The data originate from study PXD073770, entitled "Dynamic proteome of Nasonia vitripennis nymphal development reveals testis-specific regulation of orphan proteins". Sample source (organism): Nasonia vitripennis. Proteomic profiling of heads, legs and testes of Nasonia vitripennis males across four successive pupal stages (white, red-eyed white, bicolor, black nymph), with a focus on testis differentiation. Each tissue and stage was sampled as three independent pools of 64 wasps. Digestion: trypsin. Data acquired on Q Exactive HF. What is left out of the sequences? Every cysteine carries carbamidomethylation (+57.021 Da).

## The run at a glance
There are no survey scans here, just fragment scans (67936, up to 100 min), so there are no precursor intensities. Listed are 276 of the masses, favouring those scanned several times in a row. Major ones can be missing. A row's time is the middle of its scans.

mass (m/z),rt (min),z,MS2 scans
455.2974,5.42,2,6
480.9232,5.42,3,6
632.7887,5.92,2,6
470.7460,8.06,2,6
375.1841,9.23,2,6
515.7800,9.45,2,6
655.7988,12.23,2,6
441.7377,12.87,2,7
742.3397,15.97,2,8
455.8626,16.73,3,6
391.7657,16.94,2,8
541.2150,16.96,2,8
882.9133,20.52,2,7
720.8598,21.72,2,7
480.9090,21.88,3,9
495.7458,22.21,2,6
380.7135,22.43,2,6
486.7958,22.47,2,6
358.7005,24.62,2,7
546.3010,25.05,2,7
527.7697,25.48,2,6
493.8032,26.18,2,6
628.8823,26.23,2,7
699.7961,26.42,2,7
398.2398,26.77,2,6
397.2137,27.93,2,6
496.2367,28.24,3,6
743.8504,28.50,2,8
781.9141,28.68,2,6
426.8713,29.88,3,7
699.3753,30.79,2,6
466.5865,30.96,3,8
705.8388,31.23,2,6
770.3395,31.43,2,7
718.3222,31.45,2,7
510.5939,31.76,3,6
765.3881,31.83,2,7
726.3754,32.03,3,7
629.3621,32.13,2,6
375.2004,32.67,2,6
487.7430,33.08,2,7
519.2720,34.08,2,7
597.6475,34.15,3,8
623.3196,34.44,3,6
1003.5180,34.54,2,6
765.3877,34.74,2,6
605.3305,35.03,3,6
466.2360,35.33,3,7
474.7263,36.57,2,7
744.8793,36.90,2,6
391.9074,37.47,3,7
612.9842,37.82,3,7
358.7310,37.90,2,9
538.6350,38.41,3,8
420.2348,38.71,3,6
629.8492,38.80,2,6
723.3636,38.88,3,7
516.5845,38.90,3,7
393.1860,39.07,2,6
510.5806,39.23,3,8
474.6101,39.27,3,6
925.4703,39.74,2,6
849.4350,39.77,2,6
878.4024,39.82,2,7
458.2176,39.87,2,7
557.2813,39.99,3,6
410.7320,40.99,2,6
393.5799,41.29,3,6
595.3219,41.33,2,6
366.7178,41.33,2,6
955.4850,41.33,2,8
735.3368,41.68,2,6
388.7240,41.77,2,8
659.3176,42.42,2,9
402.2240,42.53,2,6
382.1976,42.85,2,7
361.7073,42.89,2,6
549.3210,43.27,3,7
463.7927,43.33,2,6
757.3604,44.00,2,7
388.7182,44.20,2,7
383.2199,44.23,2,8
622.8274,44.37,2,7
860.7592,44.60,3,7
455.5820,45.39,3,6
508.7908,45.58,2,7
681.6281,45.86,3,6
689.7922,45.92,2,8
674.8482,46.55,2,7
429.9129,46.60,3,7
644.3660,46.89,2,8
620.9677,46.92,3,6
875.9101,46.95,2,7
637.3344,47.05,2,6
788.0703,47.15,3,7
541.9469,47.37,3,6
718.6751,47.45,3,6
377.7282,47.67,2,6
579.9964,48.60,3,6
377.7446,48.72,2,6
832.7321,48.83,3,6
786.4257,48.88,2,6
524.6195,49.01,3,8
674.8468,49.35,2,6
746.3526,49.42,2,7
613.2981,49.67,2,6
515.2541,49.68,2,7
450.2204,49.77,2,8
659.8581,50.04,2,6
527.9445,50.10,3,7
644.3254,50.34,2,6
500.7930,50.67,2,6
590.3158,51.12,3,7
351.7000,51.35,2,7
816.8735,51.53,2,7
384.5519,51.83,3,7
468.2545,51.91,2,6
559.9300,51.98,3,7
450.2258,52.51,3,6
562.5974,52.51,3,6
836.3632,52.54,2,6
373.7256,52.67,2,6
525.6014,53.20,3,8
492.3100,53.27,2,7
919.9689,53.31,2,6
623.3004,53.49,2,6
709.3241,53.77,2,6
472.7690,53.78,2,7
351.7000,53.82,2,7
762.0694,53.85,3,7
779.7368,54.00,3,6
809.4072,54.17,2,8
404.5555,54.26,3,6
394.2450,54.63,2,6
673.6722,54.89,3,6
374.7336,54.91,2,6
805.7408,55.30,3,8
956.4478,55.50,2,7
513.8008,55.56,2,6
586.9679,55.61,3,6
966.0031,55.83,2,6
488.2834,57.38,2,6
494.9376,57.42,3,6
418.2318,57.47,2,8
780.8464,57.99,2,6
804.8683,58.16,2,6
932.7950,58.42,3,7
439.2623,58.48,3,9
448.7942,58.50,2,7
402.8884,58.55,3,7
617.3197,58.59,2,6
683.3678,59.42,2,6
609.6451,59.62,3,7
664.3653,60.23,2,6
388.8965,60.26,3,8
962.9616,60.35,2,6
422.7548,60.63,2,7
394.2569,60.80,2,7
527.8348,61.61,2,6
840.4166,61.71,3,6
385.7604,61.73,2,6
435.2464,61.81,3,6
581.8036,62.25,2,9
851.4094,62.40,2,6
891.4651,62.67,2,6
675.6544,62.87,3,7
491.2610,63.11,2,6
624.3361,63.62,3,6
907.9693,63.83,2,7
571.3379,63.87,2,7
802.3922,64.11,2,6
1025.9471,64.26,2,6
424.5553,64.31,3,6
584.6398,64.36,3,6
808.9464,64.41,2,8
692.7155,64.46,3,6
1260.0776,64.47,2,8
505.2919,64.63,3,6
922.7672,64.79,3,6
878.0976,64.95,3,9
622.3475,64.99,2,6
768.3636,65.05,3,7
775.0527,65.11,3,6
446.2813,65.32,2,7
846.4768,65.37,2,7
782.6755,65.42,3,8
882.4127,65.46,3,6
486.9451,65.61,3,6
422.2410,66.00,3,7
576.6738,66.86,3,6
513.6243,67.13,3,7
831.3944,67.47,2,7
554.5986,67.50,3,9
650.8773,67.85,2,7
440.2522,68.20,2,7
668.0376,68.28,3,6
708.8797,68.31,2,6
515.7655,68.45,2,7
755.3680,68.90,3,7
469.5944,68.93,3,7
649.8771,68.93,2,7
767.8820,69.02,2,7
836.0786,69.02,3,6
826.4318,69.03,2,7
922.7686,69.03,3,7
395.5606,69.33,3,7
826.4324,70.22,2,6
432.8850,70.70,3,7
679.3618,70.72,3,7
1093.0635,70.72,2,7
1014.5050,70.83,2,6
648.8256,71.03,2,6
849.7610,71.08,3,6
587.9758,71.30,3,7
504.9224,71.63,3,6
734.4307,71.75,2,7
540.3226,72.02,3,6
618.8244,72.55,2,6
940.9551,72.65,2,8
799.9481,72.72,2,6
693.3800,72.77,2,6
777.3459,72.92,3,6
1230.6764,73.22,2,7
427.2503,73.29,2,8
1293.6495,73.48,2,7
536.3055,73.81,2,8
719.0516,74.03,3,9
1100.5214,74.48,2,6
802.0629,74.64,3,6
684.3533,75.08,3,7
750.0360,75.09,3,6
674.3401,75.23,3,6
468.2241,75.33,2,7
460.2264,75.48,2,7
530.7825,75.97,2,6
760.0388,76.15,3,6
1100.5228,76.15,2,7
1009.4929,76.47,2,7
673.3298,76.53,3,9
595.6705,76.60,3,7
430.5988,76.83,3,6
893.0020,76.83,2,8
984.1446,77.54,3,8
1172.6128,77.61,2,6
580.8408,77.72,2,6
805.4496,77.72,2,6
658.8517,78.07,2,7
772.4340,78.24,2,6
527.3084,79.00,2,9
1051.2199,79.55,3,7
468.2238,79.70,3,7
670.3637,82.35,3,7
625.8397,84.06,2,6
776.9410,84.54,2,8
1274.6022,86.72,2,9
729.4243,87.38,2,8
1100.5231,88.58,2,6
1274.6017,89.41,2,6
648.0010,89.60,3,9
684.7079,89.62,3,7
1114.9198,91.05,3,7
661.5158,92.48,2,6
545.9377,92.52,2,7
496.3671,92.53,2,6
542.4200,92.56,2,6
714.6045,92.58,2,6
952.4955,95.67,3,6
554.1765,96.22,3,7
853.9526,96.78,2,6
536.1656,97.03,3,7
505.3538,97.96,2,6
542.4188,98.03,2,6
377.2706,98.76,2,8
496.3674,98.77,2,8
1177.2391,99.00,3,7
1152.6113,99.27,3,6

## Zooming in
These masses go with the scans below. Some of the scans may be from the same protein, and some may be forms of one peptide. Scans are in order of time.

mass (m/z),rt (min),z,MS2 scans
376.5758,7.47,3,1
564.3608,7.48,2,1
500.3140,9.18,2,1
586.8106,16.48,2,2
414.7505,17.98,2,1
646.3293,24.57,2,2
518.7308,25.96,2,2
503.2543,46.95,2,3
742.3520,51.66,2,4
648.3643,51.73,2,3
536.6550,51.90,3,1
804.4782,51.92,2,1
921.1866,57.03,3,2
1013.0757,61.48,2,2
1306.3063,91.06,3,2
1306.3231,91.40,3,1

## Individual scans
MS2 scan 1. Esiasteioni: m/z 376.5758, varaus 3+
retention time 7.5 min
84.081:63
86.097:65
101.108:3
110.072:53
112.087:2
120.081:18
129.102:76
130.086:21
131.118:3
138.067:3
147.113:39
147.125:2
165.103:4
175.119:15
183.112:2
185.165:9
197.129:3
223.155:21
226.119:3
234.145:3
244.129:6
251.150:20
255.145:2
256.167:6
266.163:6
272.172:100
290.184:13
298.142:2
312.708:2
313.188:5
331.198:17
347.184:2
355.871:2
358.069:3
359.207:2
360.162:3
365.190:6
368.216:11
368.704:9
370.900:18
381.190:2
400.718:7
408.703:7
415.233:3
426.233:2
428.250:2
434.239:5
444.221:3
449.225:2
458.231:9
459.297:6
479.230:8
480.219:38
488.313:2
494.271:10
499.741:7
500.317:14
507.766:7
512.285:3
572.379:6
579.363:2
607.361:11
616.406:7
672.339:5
Assigned peaks:
* 129.102 = y1-H2O
* 86.097 = imm L/I
* 84.081 = imm K-NH3
* 147.113 = y1
* 130.086 = y1-NH3
* 370.900 = precursor-NH3^3+
* 331.198 = y3
* 500.317 = y9^2+
* 572.379 = y5
* 459.297 = y4
* 313.188 = y3-H2O
* 234.145 = y2
* 101.108 = a1
* 426.233 = b4-NH3
* 298.142 = b3-NH3
* 183.112 = b2-NH3
* 428.250 = ADKI internal
Ranking:
  KADKIIKPSK: very high

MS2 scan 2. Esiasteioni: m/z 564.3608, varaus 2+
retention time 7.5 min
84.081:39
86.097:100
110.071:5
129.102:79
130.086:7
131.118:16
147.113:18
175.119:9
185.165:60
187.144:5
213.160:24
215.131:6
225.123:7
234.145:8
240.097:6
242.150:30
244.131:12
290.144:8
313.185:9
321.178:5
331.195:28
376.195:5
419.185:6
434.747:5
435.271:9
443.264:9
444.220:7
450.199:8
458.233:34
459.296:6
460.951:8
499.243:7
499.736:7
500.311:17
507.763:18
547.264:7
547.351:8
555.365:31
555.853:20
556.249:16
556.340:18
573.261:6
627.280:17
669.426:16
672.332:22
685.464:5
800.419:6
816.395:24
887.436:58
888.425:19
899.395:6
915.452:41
Same neutral mass as scan 1, in a different charge state and at about the same time. Shared peaks include scan 1's y1, y2, y3, y4 and y9^2+.
Assigned peaks:
* 86.097 = imm L/I
* 129.102 = y1-H2O
* 84.081 = imm K-NH3
* 555.365 = precursor-H2O^2+
* 331.195 = y3
* 555.853 = precursor-NH3^2+
* 147.113 = y1
* 556.340 = b5
* 500.311 = y9^2+
* 669.426 = b6
* 313.185 = y3-H2O
* 443.264 = b4
* 234.145 = y2
* 130.086 = y1-NH3
* 459.296 = y4
* 685.464 = y6
Ranking:
  KADKIIKPSK: very high
Likely also present: IVDKVDHSSK, 2+, precursor 564.31. Ions: b2 213.160, y3 321.178, y4 458.233, y5 573.261, y6 672.332, y8 915.452

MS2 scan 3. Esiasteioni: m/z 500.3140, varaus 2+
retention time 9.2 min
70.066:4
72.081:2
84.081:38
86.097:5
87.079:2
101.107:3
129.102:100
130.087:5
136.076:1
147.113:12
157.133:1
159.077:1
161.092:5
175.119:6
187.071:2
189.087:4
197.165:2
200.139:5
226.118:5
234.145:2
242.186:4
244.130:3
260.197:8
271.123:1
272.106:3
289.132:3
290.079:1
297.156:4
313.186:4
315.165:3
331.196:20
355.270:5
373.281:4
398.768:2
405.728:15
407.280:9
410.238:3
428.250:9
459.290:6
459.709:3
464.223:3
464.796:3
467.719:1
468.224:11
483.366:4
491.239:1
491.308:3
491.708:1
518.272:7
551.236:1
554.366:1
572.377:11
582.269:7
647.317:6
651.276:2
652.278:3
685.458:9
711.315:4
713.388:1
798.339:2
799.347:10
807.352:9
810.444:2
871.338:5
Against scan 1, the neutral mass is about 128.09 Da lighter. Shared peaks include scan 1's y1, y2, y3, y4 and y5.
Assigned peaks:
* 129.102 = y1-H2O
* 84.081 = imm K-NH3
* 331.196 = y3
* 147.113 = y1
* 572.377 = y5
* 407.280 = y7^2+
* 428.250 = b4
* 685.458 = y6
* 459.290 = y4
* 355.270 = KII internal
* 130.087 = y1-NH3
* 86.097 = imm L/I
* 313.186 = y3-H2O
* 70.066 = imm P
* 297.156 = b3-H2O
* 483.366 = KIIK internal
* 410.238 = b4-H2O
* 491.308 = precursor-H2O^2+
* 101.107 = imm K
* 315.165 = b3
* 464.796 = y8^2+
* 234.145 = y2
* 187.071 = b2
* 398.768 = y7-NH3^2+
* 159.077 = a2
* 554.366 = y5-H2O
Ranking:
  ADKIIKPSK: very high

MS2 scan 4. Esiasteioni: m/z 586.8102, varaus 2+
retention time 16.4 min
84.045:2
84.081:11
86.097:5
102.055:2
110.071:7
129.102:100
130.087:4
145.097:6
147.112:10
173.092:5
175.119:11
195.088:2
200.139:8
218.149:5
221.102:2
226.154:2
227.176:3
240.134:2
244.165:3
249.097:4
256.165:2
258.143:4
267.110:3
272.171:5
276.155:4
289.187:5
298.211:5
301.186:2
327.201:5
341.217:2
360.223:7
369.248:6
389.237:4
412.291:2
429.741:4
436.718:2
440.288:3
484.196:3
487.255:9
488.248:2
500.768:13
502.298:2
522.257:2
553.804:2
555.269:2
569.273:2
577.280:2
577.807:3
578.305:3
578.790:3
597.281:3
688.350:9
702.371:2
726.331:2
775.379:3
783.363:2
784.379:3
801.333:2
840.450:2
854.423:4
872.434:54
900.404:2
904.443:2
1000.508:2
Assigned peaks:
* 129.102 = y1-H2O
* 872.434 = y8
* 500.768 = y9^2+
* 84.081 = imm K-NH3
* 147.112 = y1
* 688.350 = y6
* 145.097 = a2
* 173.092 = b2
* 86.097 = imm L/I
* 854.423 = y8-H2O
* 389.237 = y3
* 258.143 = y2-H2O
* 276.155 = y2
* 130.087 = y1-NH3
* 775.379 = y7
* 784.379 = b8
* 578.305 = precursor-NH3^2+
* 577.807 = precursor-H2O^2+
* 436.718 = y8^2+
* 301.186 = b3
* 102.055 = imm E
* 84.045 = imm E-H2O
Ranking:
  TAKPSPSDIEK: very high

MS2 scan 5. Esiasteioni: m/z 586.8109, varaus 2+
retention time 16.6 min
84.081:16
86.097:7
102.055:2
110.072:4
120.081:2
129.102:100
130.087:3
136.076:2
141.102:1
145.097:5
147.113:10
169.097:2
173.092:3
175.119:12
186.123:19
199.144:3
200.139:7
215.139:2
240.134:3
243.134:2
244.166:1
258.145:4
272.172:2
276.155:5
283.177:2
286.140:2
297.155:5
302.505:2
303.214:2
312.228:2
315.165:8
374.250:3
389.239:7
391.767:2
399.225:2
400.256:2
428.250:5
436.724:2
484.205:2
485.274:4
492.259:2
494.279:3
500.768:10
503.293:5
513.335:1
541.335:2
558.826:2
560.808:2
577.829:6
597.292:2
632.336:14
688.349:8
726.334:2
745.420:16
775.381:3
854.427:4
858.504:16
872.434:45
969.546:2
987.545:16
Same precursor as scan 4 and at about the same time. The peaks in common include that scan's y1, y2, y3, y6, y7, y8, y8^2+ and y9^2+.
Assigned peaks:
* 129.102 = y1-H2O
* 872.434 = y8
* 84.081 = imm K-NH3
* 500.768 = y9^2+
* 147.113 = y1
* 688.349 = y6
* 389.239 = y3
* 86.097 = imm L/I
* 276.155 = y2
* 145.097 = a2
* 854.427 = y8-H2O
* 485.274 = b5
* 258.145 = y2-H2O
* 775.381 = y7
* 130.087 = y1-NH3
* 173.092 = b2
* 436.724 = y8^2+
* 102.055 = imm E
* 484.205 = PSPSD internal
* 492.259 = y9-NH3^2+
* 283.177 = b3-H2O
Ranking:
  TAKPSPSDIEK: very high
Likely also present: GKELLEEAKR, 2+, precursor 586.84. Ions: y1 175.119, b2 186.123, y2 303.214, b3 315.165, y3 374.250, b4 428.250, y4 503.293, b5 541.335, y5 632.336, y6 745.420, y7 858.504, y8 987.545

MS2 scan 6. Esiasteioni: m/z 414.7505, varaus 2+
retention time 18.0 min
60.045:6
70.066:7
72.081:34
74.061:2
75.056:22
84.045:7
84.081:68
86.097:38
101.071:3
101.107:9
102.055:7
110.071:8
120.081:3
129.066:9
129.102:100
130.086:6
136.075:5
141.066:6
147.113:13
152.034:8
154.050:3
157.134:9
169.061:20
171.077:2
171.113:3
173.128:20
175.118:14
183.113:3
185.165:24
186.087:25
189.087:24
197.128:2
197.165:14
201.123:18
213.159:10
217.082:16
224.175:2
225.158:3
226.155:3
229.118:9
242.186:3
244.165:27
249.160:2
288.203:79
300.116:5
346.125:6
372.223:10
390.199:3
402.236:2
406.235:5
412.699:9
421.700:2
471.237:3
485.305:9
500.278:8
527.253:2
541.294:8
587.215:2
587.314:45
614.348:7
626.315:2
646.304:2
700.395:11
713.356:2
Assigned peaks:
* 288.203 = y2
* 84.081 = imm K-NH3
* 587.314 = y5
* 86.097 = imm L/I
* 175.118 = y1
* 700.395 = y6
* 101.107 = a1
* 541.294 = b5
* 500.278 = y4
* 70.066 = imm P
* 60.045 = imm S
* 406.235 = precursor-NH3^2+
* 300.116 = SPD internal
* 242.186 = b2
* 225.158 = b2-NH3
* 224.175 = b2-H2O
Ranking:
  KISPDIR: very high

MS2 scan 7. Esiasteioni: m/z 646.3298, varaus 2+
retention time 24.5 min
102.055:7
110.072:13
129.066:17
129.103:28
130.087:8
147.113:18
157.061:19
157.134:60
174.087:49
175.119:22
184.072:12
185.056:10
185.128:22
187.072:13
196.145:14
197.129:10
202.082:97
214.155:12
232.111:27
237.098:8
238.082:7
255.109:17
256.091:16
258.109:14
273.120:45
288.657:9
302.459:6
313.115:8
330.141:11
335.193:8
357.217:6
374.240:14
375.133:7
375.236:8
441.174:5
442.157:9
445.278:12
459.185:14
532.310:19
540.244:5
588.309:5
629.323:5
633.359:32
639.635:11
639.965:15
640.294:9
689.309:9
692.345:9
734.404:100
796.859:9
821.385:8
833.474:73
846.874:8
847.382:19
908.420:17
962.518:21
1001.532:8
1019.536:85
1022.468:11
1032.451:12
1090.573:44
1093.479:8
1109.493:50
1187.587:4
Assigned peaks:
* 734.404 = y7
* 202.082 = b2
* 1019.536 = y10
* 833.474 = y8
* 174.087 = a2
* 273.120 = b3
* 1090.573 = y11
* 633.359 = y6
* 129.103 = y1-H2O
* 962.518 = y9
* 847.382 = b9
* 532.310 = y5
* 147.113 = y1
* 129.066 = AG internal
* 255.109 = b3-H2O
* 256.091 = b3-NH3
* 258.109 = AGE internal
* 459.185 = b5
* 374.240 = y3
* 187.072 = GE internal
* 1032.451 = b11
* 445.278 = y4
* 184.072 = b2-H2O
* 330.141 = b4
* 185.056 = b2-NH3
* 442.157 = b5-NH3
* 313.115 = b4-NH3
* 1001.532 = y10-H2O
* 130.087 = y1-NH3
* 102.055 = imm E
* 357.217 = y3-NH3
* 540.244 = b6-H2O
* 441.174 = b5-H2O
Ranking:
  NSAGEVTTSANLK: very high
Likely also present: AISNSEDLESTK, 2+, precursor 647.31. Ions: b2 185.128, y3 335.193, y6 692.345, y7 821.385, y8 908.420, y9 1022.468, y10 1109.493

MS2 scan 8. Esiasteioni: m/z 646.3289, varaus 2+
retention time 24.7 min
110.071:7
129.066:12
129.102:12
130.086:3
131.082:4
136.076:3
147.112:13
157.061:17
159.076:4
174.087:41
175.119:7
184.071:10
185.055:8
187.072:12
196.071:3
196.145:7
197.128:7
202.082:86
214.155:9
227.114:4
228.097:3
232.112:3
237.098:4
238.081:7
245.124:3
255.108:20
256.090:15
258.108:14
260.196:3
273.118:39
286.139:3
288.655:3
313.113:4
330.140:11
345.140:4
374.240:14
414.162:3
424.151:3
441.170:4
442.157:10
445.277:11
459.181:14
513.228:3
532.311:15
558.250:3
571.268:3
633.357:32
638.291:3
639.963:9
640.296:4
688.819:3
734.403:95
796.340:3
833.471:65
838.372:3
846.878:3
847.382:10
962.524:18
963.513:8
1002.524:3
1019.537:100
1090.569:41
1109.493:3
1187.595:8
Same precursor as scan 7 and at about the same time. Shared peaks include that scan's y4, y5, y6, y7, y8, y9, y10 and y11.
Assigned peaks:
* 1019.537 = y10
* 734.403 = y7
* 202.082 = b2
* 833.471 = y8
* 174.087 = a2
* 1090.569 = y11
* 273.118 = b3
* 633.357 = y6
* 255.108 = b3-H2O
* 962.524 = y9
* 532.311 = y5
* 256.090 = b3-NH3
* 374.240 = y3
* 459.181 = b5
* 258.108 = AGE internal
* 147.112 = y1
* 129.066 = AG internal
* 129.102 = y1-H2O
* 187.072 = GE internal
* 330.140 = b4
* 445.277 = y4
* 442.157 = b5-NH3
* 847.382 = b9
* 184.071 = b2-H2O
* 185.055 = b2-NH3
* 345.140 = SAGE internal
* 313.113 = b4-NH3
* 131.082 = SA-CO internal
* 159.076 = SA internal
* 441.170 = b5-H2O
* 130.086 = y1-NH3
* 286.139 = GEV internal
* 260.196 = y2
* 558.250 = b6
* 245.124 = a3
Ranking:
  NSAGEVTTSANLK: very high

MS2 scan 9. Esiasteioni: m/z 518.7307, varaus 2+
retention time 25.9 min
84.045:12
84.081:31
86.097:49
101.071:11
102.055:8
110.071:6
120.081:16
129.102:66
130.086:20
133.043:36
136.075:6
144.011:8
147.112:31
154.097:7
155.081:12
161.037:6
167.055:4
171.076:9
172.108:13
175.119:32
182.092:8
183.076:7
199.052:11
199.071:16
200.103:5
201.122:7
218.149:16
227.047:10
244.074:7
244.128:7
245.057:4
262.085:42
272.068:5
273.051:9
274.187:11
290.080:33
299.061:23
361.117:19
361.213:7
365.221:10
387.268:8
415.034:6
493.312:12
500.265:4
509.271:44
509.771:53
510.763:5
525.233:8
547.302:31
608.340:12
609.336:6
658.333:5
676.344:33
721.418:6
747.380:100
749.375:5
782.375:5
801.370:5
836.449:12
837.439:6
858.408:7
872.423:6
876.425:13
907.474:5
Assigned peaks:
* 747.380 = y6
* 86.097 = imm L/I
* 262.085 = a2
* 133.043 = a1
* 290.080 = b2
* 676.344 = y5
* 175.119 = y1
* 547.302 = y4
* 361.117 = b3
* 876.425 = y7
* 84.045 = imm E-H2O
* 274.187 = y2
* 102.055 = imm E
* 387.268 = y3
* 858.408 = y7-H2O
* 658.333 = y5-H2O
* 272.068 = b2-H2O
Ranking:
  CEAECIVR: very high
Likely also present: QADLDKFAK, 2+, precursor 518.28. Ions: y1 147.112, b2 200.103, y2 218.149, y4 493.312, y5 608.340, y6 721.418, y7 836.449

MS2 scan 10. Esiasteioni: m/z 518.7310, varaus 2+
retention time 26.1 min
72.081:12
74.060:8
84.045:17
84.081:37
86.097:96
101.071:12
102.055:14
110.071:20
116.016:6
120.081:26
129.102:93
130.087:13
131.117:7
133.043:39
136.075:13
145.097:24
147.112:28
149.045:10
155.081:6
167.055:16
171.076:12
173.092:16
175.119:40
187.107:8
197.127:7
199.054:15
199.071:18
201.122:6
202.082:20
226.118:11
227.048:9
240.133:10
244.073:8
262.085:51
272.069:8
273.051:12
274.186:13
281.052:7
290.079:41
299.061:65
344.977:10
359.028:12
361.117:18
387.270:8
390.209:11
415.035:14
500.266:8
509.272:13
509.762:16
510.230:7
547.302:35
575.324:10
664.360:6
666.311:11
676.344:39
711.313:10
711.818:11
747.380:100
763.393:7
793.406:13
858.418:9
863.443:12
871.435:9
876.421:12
Same precursor as scan 9 and at about the same time. Recurring here: that scan's b3, y1, y2, y3, y4, y5, y6 and y7.
Assigned peaks:
* 747.380 = y6
* 86.097 = imm L/I
* 262.085 = a2
* 290.079 = b2
* 175.119 = y1
* 133.043 = a1
* 676.344 = y5
* 547.302 = y4
* 361.117 = b3
* 84.045 = imm E-H2O
* 102.055 = imm E
* 274.186 = y2
* 72.081 = imm V
* 876.421 = y7
* 858.418 = y7-H2O
* 272.069 = b2-H2O
* 387.270 = y3
Ranking:
  CEAECIVR: very high

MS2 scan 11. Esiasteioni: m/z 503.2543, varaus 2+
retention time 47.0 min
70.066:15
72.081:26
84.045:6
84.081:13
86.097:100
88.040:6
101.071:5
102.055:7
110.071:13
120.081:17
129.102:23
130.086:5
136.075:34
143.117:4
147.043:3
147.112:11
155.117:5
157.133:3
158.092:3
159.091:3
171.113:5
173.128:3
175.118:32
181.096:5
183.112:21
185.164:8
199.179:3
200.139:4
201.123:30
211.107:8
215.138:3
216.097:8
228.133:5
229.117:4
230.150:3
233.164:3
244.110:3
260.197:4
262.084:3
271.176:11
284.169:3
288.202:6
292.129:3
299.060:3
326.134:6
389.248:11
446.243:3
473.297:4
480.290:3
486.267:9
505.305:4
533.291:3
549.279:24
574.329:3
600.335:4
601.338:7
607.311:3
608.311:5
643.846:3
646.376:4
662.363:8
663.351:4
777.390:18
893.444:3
Assigned peaks:
* 86.097 = imm L/I
* 175.118 = y1
* 201.123 = a2
* 72.081 = imm V
* 549.279 = y4
* 777.390 = y6
* 271.176 = y2-NH3
* 389.248 = y3
* 211.107 = b2-H2O
* 662.363 = y5
* 102.055 = a1
* 288.202 = y2
* 88.040 = imm D
* 84.045 = imm E-H2O
* 326.134 = b3-H2O
* 229.117 = b2
* 215.138 = TL internal
* 158.092 = y1-NH3
* 262.084 = CT internal
Ranking:
  EVDLCTLR: very high

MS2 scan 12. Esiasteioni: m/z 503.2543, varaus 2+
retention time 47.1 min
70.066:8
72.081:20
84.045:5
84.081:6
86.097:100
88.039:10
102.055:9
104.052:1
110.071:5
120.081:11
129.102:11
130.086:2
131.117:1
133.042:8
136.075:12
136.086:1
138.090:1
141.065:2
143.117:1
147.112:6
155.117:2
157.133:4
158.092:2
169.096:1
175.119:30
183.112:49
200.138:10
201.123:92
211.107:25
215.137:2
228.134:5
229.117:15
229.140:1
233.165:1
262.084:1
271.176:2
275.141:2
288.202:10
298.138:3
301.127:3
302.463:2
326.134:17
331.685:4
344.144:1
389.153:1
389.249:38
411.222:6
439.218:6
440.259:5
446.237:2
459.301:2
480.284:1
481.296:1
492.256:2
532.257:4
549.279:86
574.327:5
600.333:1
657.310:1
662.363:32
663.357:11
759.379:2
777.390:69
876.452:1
The same precursor as scan 11 and at about the same time. Recurring here: scan 11's b2, y1, y2, y3, y4, y5 and y6.
Assigned peaks:
* 86.097 = imm L/I
* 201.123 = a2
* 549.279 = y4
* 777.390 = y6
* 389.249 = y3
* 662.363 = y5
* 175.119 = y1
* 211.107 = b2-H2O
* 72.081 = imm V
* 326.134 = b3-H2O
* 229.117 = b2
* 288.202 = y2
* 88.039 = imm D
* 102.055 = a1
* 133.042 = imm C(cam)
* 439.218 = b4-H2O
* 84.045 = imm E-H2O
* 532.257 = y4-NH3
* 331.685 = y5^2+
* 271.176 = y2-NH3
* 215.137 = TL internal
* 759.379 = y6-H2O
* 275.141 = y4^2+
* 158.092 = y1-NH3
* 344.144 = b3
* 876.452 = y7
* 262.084 = CT internal
Ranking:
  EVDLCTLR: very high

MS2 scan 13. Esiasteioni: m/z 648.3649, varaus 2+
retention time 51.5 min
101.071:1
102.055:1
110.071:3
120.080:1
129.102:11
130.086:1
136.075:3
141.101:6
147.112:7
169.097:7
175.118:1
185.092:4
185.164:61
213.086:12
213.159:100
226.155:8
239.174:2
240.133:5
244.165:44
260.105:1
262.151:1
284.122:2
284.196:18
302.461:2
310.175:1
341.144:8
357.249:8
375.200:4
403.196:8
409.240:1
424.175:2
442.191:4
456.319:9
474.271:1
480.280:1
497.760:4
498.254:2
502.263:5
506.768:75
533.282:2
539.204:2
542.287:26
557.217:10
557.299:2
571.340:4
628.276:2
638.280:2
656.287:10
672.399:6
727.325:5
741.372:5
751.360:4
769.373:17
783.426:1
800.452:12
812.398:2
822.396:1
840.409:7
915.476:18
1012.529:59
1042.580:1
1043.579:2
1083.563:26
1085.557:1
Assigned peaks:
* 213.159 = b2
* 506.768 = y9^2+
* 185.164 = a2
* 1012.529 = y9
* 244.165 = y2
* 542.287 = y10^2+
* 1083.563 = y10
* 915.476 = y8
* 284.196 = b3
* 800.452 = y7
* 213.086 = PD internal
* 129.102 = y1-H2O
* 557.217 = PDQTD internal
* 656.287 = PDQTDV internal
* 456.319 = y4
* 341.144 = PDQ internal
* 226.155 = y2-H2O
* 357.249 = y3
* 147.112 = y1
* 840.409 = b8
* 169.097 = AP internal
* 141.101 = AP-CO internal
* 442.191 = PDQT internal
* 571.340 = y5
* 497.760 = y9-H2O^2+
* 185.092 = PD-CO internal
* 498.254 = y9-NH3^2+
* 284.122 = APD internal
* 533.282 = y10-H2O^2+
* 130.086 = y1-NH3
* 822.396 = b8-H2O
* 783.426 = y7-NH3
* 101.071 = imm Q
Ranking:
  VLAPDQTDVLPK: very high

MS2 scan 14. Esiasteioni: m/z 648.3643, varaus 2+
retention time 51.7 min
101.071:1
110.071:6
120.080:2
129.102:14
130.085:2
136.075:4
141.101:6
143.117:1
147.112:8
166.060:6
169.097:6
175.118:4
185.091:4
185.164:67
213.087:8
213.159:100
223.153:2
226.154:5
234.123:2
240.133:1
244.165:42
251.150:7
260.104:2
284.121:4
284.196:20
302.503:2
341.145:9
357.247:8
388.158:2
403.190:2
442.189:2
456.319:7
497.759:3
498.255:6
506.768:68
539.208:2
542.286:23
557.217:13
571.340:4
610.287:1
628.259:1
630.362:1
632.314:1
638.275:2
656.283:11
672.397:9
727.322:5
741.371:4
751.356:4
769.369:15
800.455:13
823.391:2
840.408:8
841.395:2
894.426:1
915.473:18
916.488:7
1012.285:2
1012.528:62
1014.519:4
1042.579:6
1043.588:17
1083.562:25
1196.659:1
The same precursor as scan 13 and at about the same time. Shared peaks include that scan's y4, y5, y7, y8, y9, y9^2+, y10 and y10^2+.
Assigned peaks:
* 213.159 = b2
* 506.768 = y9^2+
* 185.164 = a2
* 1012.528 = y9
* 244.165 = y2
* 1083.562 = y10
* 542.286 = y10^2+
* 284.196 = b3
* 915.473 = y8
* 129.102 = y1-H2O
* 557.217 = PDQTD internal
* 800.455 = y7
* 656.283 = PDQTDV internal
* 672.397 = y6
* 341.145 = PDQ internal
* 147.112 = y1
* 213.087 = PD internal
* 840.408 = b8
* 357.247 = y3
* 456.319 = y4
* 169.097 = AP internal
* 141.101 = AP-CO internal
* 498.255 = y9-NH3^2+
* 226.154 = y2-H2O
* 185.091 = PD-CO internal
* 571.340 = y5
* 284.121 = APD internal
* 497.759 = y9-H2O^2+
* 442.189 = PDQT internal
* 823.391 = b8-NH3
* 130.085 = y1-NH3
* 1196.659 = y11
* 101.071 = imm Q
Ranking:
  VLAPDQTDVLPK: very high

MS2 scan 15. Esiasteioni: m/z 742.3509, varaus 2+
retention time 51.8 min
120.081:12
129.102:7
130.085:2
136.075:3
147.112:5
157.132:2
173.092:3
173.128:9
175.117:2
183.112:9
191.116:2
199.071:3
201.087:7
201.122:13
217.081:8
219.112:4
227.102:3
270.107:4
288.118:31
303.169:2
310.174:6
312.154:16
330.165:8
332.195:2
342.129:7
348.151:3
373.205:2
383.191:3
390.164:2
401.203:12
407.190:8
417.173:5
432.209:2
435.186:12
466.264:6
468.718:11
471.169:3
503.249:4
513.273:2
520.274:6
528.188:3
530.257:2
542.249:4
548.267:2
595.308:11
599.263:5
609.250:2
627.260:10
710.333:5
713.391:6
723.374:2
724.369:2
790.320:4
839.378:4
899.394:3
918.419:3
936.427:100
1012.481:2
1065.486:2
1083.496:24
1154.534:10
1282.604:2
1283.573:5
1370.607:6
Assigned peaks:
* 936.427 = y8
* 288.118 = SEA internal
* 1083.496 = y9
* 312.154 = b3-H2O
* 201.122 = b2
* 120.081 = imm F
* 401.203 = b4
* 435.186 = SEAF internal
* 468.718 = y8^2+
* 595.308 = y5
* 1154.534 = y10
* 627.260 = PEDEGV internal
* 173.128 = a2
* 183.112 = b2-H2O
* 217.081 = SE internal
* 330.165 = b3
* 342.129 = PED internal
* 129.102 = y1-H2O
* 201.087 = EA internal
* 1370.607 = y12
* 520.274 = a5
* 466.264 = y4
* 310.174 = y2
* 710.333 = y6
* 147.112 = y1
* 1283.573 = y11
* 839.378 = y7
* 219.112 = AF internal
* 542.249 = y9^2+
* 270.107 = SEA-H2O internal
* 136.075 = imm Y
* 383.191 = b4-H2O
* 471.169 = PEDE internal
* 199.071 = SE-H2O internal
* 227.102 = PE internal
* 173.092 = EA-CO internal
* 348.151 = EAF internal
* 918.419 = y8-H2O
* 130.085 = y1-NH3
* 373.205 = a4
* 530.257 = b5-H2O
* 191.116 = AF-CO internal
* 548.267 = b5
* 1065.486 = y9-H2O
Ranking:
  ISEAFPEDEGVYK: very high

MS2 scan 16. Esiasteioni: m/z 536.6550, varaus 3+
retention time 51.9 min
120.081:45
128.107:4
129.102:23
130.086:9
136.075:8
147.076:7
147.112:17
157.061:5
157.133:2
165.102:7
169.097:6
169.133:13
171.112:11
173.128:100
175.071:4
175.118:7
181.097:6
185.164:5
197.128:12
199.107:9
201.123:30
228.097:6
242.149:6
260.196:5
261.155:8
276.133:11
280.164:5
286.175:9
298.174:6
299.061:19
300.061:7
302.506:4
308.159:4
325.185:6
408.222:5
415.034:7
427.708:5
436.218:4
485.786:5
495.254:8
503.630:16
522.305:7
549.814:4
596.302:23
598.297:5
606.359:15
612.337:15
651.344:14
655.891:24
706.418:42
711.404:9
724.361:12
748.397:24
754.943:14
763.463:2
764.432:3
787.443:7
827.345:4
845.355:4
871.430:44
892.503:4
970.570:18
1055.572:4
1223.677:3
Assigned peaks:
* 706.418 = y12^2+
* 655.891 = y11^2+
* 129.102 = y1-H2O
* 970.570 = y8
* 147.112 = y1
* 503.630 = y13^3+
* 606.359 = y10^2+
* 754.943 = y13^2+
* 169.133 = a2
* 197.128 = b2
* 130.086 = y1-NH3
* 298.174 = b3
* 260.196 = y2
* 485.786 = y8^2+
* 280.164 = b3-H2O
* 549.814 = y9^2+
Ranking:
  VPTVLQPLRDQTIK: very high
Likely also present: SIFQTSFNK, 2+, precursor 536.28. Ions: b2 201.123, y2 261.155, y3 408.222, y4 495.254, y5 596.302, y6 724.361, y7 871.430

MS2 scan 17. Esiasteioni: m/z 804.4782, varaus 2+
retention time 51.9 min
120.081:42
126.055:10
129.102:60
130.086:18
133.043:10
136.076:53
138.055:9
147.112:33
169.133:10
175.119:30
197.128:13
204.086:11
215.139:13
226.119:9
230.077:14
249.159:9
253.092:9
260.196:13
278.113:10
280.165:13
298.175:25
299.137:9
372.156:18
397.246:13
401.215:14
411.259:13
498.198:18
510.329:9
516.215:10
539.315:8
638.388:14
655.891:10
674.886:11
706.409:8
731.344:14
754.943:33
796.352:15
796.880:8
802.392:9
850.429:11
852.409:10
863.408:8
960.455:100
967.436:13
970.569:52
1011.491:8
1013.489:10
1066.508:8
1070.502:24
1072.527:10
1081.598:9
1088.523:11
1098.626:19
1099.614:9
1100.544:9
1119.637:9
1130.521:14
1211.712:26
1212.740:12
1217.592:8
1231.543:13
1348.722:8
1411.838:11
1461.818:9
The same neutral mass as scan 16, at another charge and at about the same time. Shared peaks include scan 16's b2, b3, y1, y2, y8, y11^2+, y12^2+ and y13^2+.
Assigned peaks:
* 129.102 = y1-H2O
* 970.569 = y8
* 754.943 = y13^2+
* 147.112 = y1
* 1211.712 = y10
* 298.175 = b3
* 1098.626 = y9
* 130.086 = y1-NH3
* 638.388 = b6
* 280.165 = b3-H2O
* 197.128 = b2
* 260.196 = y2
* 411.259 = PTVL internal
* 397.246 = b4
* 674.886 = b12^2+
* 1411.838 = y12
* 169.133 = a2
* 655.891 = y11^2+
* 1081.598 = y9-NH3
* 510.329 = b5
* 1119.637 = b10
* 1461.818 = b13
* 706.409 = y12^2+
* 539.315 = PTVLQ internal
Ranking:
  VPTVLQPLRDQTIK: very high

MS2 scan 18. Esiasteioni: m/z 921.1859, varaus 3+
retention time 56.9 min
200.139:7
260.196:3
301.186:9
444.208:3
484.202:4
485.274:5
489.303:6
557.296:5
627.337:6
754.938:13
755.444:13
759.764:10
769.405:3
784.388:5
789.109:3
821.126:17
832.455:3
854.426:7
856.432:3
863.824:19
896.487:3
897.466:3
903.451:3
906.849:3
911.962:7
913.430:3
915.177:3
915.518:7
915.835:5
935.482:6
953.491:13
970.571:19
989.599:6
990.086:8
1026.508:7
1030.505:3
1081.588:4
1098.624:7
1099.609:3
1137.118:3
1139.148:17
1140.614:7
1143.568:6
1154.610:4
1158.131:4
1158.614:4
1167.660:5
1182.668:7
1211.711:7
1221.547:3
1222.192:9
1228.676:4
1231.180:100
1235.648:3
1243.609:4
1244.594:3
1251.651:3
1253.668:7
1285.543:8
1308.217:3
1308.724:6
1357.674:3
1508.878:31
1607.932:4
Compared with scan 16, the neutral mass is about 1153.59 Da heavier. The peaks in common include that scan's y2, y8 and y13^2+.
Assigned peaks:
* 1231.180 = y22^2+
* 1508.878 = y13
* 863.824 = y23^3+
* 970.571 = y8
* 1139.148 = y20^2+
* 821.126 = y22^3+
* 755.444 = y13^2+ isotope
* 754.938 = y13^2+
* 301.186 = b3
* 1222.192 = y22-H2O^2+
* 1098.624 = y9
* 915.518 = precursor-NH3^3+
* 1026.508 = b10
* 1253.668 = b12
* 1211.711 = y10
* 1182.668 = y21^2+
* 200.139 = AK internal
* 989.599 = y17^2+
* 1308.724 = b24^2+ isotope
* 489.303 = y4
* 627.337 = b12^2+
* 485.274 = b5
* 784.388 = b8
* 1154.610 = b11
* 1081.588 = y9-NH3
* 484.202 = PSPSD internal
* 1607.932 = y14
* 1235.648 = b12-H2O
* 260.196 = y2
* 915.177 = precursor-H2O^3+
* 832.455 = b16^2+
* 1137.118 = b21^2+
* 1308.217 = b24^2+
* 897.466 = b9
* 896.487 = b17^2+
Ranking:
  TAKPSPSDIEKVPTVLQPLRDQTIK: very high

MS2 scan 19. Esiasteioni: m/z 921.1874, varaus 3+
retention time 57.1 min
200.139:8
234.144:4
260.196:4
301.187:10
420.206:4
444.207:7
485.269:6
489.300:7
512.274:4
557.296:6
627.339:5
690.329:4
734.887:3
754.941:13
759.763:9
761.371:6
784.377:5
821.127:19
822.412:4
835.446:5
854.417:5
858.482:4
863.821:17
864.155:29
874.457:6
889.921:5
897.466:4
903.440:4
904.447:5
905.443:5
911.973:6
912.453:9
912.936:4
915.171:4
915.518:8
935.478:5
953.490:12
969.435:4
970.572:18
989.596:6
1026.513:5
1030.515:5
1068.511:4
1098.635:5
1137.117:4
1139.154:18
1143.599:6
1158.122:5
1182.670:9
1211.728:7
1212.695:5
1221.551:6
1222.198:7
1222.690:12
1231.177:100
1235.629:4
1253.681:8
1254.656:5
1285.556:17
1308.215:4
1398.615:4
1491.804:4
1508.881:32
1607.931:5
The same precursor as scan 18 and at about the same time. The peaks in common include scan 18's y13^2+, y14, y17^2+, y20^2+, y21^2+, y22^2+, y22^3+ and y23^3+.
Assigned peaks:
* 1231.177 = y22^2+
* 1508.881 = y13
* 864.155 = y23^3+ isotope
* 821.127 = y22^3+
* 1139.154 = y20^2+
* 970.572 = y8
* 863.821 = y23^3+
* 754.941 = y13^2+
* 1222.690 = y22-NH3^2+
* 301.187 = b3
* 1182.670 = y21^2+
* 200.139 = AK internal
* 915.518 = precursor-NH3^3+
* 1253.681 = b12
* 489.300 = y4
* 1211.728 = y10
* 1222.198 = y22-H2O^2+
* 989.596 = y17^2+
* 485.269 = b5
* 1098.635 = y9
* 784.377 = b8
* 1026.513 = b10
* 627.339 = b12^2+
* 1607.931 = y14
* 260.196 = y2
* 897.466 = b9
* 1308.215 = b24^2+
* 1137.117 = b21^2+
* 915.171 = precursor-H2O^3+
Ranking:
  TAKPSPSDIEKVPTVLQPLRDQTIK: very high

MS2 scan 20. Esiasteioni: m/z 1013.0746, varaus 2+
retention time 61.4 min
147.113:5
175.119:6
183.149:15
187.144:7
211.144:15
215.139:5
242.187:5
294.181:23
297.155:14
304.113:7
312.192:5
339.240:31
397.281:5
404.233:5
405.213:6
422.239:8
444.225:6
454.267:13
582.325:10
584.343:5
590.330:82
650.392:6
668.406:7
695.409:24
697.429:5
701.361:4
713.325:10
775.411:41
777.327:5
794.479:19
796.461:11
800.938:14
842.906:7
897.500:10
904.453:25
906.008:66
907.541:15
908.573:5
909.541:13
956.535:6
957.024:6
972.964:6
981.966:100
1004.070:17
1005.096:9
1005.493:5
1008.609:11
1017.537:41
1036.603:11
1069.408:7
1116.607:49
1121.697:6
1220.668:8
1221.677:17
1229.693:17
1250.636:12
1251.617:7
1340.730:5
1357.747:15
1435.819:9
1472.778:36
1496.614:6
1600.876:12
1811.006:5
Assigned peaks:
* 590.330 = y5
* 906.008 = y16^2+
* 1116.607 = y10
* 1017.537 = y9
* 775.411 = y7
* 1472.778 = y13
* 339.240 = PLK internal
* 904.453 = y8
* 695.409 = PLKDQI internal
* 294.181 = y2
* 1004.070 = precursor-H2O^2+
* 1229.693 = y11
* 183.149 = PL-CO internal
* 1357.747 = y12
* 211.144 = PL internal
* 297.155 = QPA internal
* 800.938 = y14^2+
* 454.267 = PLKD internal
* 909.541 = b8
* 1600.876 = y14
* 796.461 = b7
* 1008.609 = b9
* 582.325 = PLKDQ internal
* 897.500 = y16-NH3^2+
* 1435.819 = b13
* 422.239 = y3
* 187.144 = a2
* 1121.697 = b10
* 956.535 = y17^2+
* 405.213 = y3-NH3
* 444.225 = PAQF internal
* 650.392 = b6-H2O
* 1340.730 = y12-NH3
* 147.113 = y1
* 312.192 = b3
* 215.139 = b2
* 1811.006 = y16
* 404.233 = y3-H2O
* 242.187 = LK internal
* 701.361 = y6-NH3
Ranking:
  LTPLKDQIVLEGQPAQFK: very high

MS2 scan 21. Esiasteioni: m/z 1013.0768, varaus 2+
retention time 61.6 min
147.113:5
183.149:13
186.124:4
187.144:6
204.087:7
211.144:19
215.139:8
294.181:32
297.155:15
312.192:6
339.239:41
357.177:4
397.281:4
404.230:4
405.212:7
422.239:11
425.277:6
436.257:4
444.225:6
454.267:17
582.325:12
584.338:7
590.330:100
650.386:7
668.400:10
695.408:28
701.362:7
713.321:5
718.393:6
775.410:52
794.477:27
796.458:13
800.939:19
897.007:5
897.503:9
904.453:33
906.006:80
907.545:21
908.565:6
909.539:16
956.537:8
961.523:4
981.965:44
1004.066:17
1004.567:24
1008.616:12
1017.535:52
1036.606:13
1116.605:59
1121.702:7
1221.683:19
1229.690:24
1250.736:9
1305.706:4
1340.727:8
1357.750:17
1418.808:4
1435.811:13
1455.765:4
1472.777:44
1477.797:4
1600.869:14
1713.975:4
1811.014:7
The same precursor as scan 20 and at about the same time. The peaks in common include that scan's y11, y12, y13, y14, y14^2+, y16, y16^2+ and y17^2+.
Assigned peaks:
* 590.330 = y5
* 906.006 = y16^2+
* 1116.605 = y10
* 775.410 = y7
* 1017.535 = y9
* 1472.777 = y13
* 339.239 = PLK internal
* 904.453 = y8
* 294.181 = y2
* 695.408 = PLKDQI internal
* 1004.567 = precursor-NH3^2+
* 1229.690 = y11
* 800.939 = y14^2+
* 211.144 = PL internal
* 1004.066 = precursor-H2O^2+
* 454.267 = PLKD internal
* 1357.750 = y12
* 909.539 = b8
* 297.155 = QPA internal
* 1600.869 = y14
* 1435.811 = b13
* 796.458 = b7
* 183.149 = PL-CO internal
* 1008.616 = b9
* 582.325 = PLKDQ internal
* 422.239 = y3
* 668.400 = b6
* 897.503 = y16-H2O^2+ isotope
* 1250.736 = b11
* 1340.727 = y12-NH3
* 956.537 = y17^2+
* 215.139 = b2
* 650.386 = b6-H2O
* 1121.702 = b10
* 405.212 = y3-NH3
* 1811.014 = y16
* 701.362 = y6-NH3
* 718.393 = y6
* 187.144 = a2
* 312.192 = b3
* 444.225 = PAQF internal
* 425.277 = b4
* 147.113 = y1
* 897.007 = y16-H2O^2+
* 404.230 = y3-H2O
* 397.281 = a4
* 357.177 = DQI internal
Ranking:
  LTPLKDQIVLEGQPAQFK: very high

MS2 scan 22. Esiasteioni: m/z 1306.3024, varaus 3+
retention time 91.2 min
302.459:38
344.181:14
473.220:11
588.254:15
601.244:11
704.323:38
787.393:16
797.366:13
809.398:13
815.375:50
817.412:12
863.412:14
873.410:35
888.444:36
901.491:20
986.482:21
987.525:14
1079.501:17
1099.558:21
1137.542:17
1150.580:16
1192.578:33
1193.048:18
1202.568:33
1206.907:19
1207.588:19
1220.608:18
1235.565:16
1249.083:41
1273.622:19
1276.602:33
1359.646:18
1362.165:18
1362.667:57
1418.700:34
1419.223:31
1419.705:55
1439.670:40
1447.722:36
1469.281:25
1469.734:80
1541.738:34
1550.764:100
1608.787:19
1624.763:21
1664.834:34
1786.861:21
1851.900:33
Assigned peaks:
* 1550.764 = y28^2+
* 1362.667 = y25^2+ isotope
* 815.375 = b7
* 1249.083 = y23^2+
* 1439.670 = y13
* 704.323 = y7
* 888.444 = y9
* 1418.700 = y26^2+
* 1276.602 = y12
* 1192.578 = b10
* 1624.763 = y15
* 1362.165 = y25^2+
* 1079.501 = b9
* 588.254 = b5
* 344.181 = b3
* 987.525 = y10
* 863.412 = y16^2+
* 797.366 = b7-H2O
* 817.412 = y8
* 473.220 = b4
Ranking:
  TLEEDNIYTLLILESVVEDTGKYECVAINSAGEAR via the M+2 peak: high

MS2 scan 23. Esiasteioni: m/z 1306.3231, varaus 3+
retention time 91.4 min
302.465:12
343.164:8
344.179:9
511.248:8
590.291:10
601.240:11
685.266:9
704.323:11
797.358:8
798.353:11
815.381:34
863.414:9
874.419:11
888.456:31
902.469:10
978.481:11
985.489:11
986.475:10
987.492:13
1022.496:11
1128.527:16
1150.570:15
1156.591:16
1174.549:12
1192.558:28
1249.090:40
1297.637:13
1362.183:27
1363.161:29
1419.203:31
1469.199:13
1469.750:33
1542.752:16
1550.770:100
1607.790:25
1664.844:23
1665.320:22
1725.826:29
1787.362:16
Assigned peaks:
* 1550.770 = y28^2+
* 1249.090 = y23^2+
* 815.381 = b7
* 888.456 = y9
* 1725.826 = y16
* 1192.558 = b10
* 1362.183 = y25^2+
* 1174.549 = b10-H2O
* 704.323 = y7
* 798.353 = b7-NH3
* 590.291 = y6
* 685.266 = b6-NH3
* 863.414 = y16^2+
* 344.179 = b3
* 797.358 = b7-H2O
* 343.164 = DNI internal
Ranking:
  TLEEDNIYTLLILESVVEDTGKYECVAINSAGEAR via the M+2 peak: low

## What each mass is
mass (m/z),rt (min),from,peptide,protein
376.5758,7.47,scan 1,KADKIIKPSK,Titin (A0A7M7QQV0)
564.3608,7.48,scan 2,KADKIIKPSK,Titin (A0A7M7QQV0)
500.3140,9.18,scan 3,ADKIIKPSK,Titin (A0A7M7QQV0)
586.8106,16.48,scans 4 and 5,TAKPSPSDIEK,Titin (A0A7M7QQV0)
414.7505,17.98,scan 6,KISPDIR,Titin (A0A7M7QQV0)
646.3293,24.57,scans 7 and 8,NSAGEVTTSANLK,Titin (A0A7M7QQV0)
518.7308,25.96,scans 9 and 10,CEAECIVR,Titin (A0A7M7QQV0)
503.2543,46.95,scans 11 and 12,EVDLCTLR,Titin (A0A7M7QQV0)
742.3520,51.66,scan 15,ISEAFPEDEGVYK,Titin (A0A7M7QQV0)
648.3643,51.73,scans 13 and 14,VLAPDQTDVLPK,Titin (A0A7M7QQV0)
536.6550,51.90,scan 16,VPTVLQPLRDQTIK,Titin (A0A7M7QQV0)
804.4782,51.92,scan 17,VPTVLQPLRDQTIK,Titin (A0A7M7QQV0)
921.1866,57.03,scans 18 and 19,TAKPSPSDIEKVPTVLQPLRDQTIK,Titin (A0A7M7QQV0)
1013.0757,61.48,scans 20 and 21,LTPLKDQIVLEGQPAQFK,Titin (A0A7M7QQV0)
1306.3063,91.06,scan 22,TLEEDNIYTLLILESVVEDTGKYECVAINSAGEAR via the M+2 peak,Titin (A0A7M7QQV0)
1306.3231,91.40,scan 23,TLEEDNIYTLLILESVVEDTGKYECVAINSAGEAR via the M+2 peak (uncertain),"Titin (A0A7M7QQV0), if the peptide is right"

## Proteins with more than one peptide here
- Scans 1, 2, 3, 4, 5, 6, 7, 8, 9, 10, 11, 12, 13, 14, 15, 16, 17, 18, 19, 20, 21 and 22: 13 peptides of Titin (A0A7M7QQV0). These scans cover residues 4542-4548, 4551-4593, 4601-4625, 4648-4657, 4664-4684 and 4689-4731 of its 20151 residues. Scan 23 may belong here too.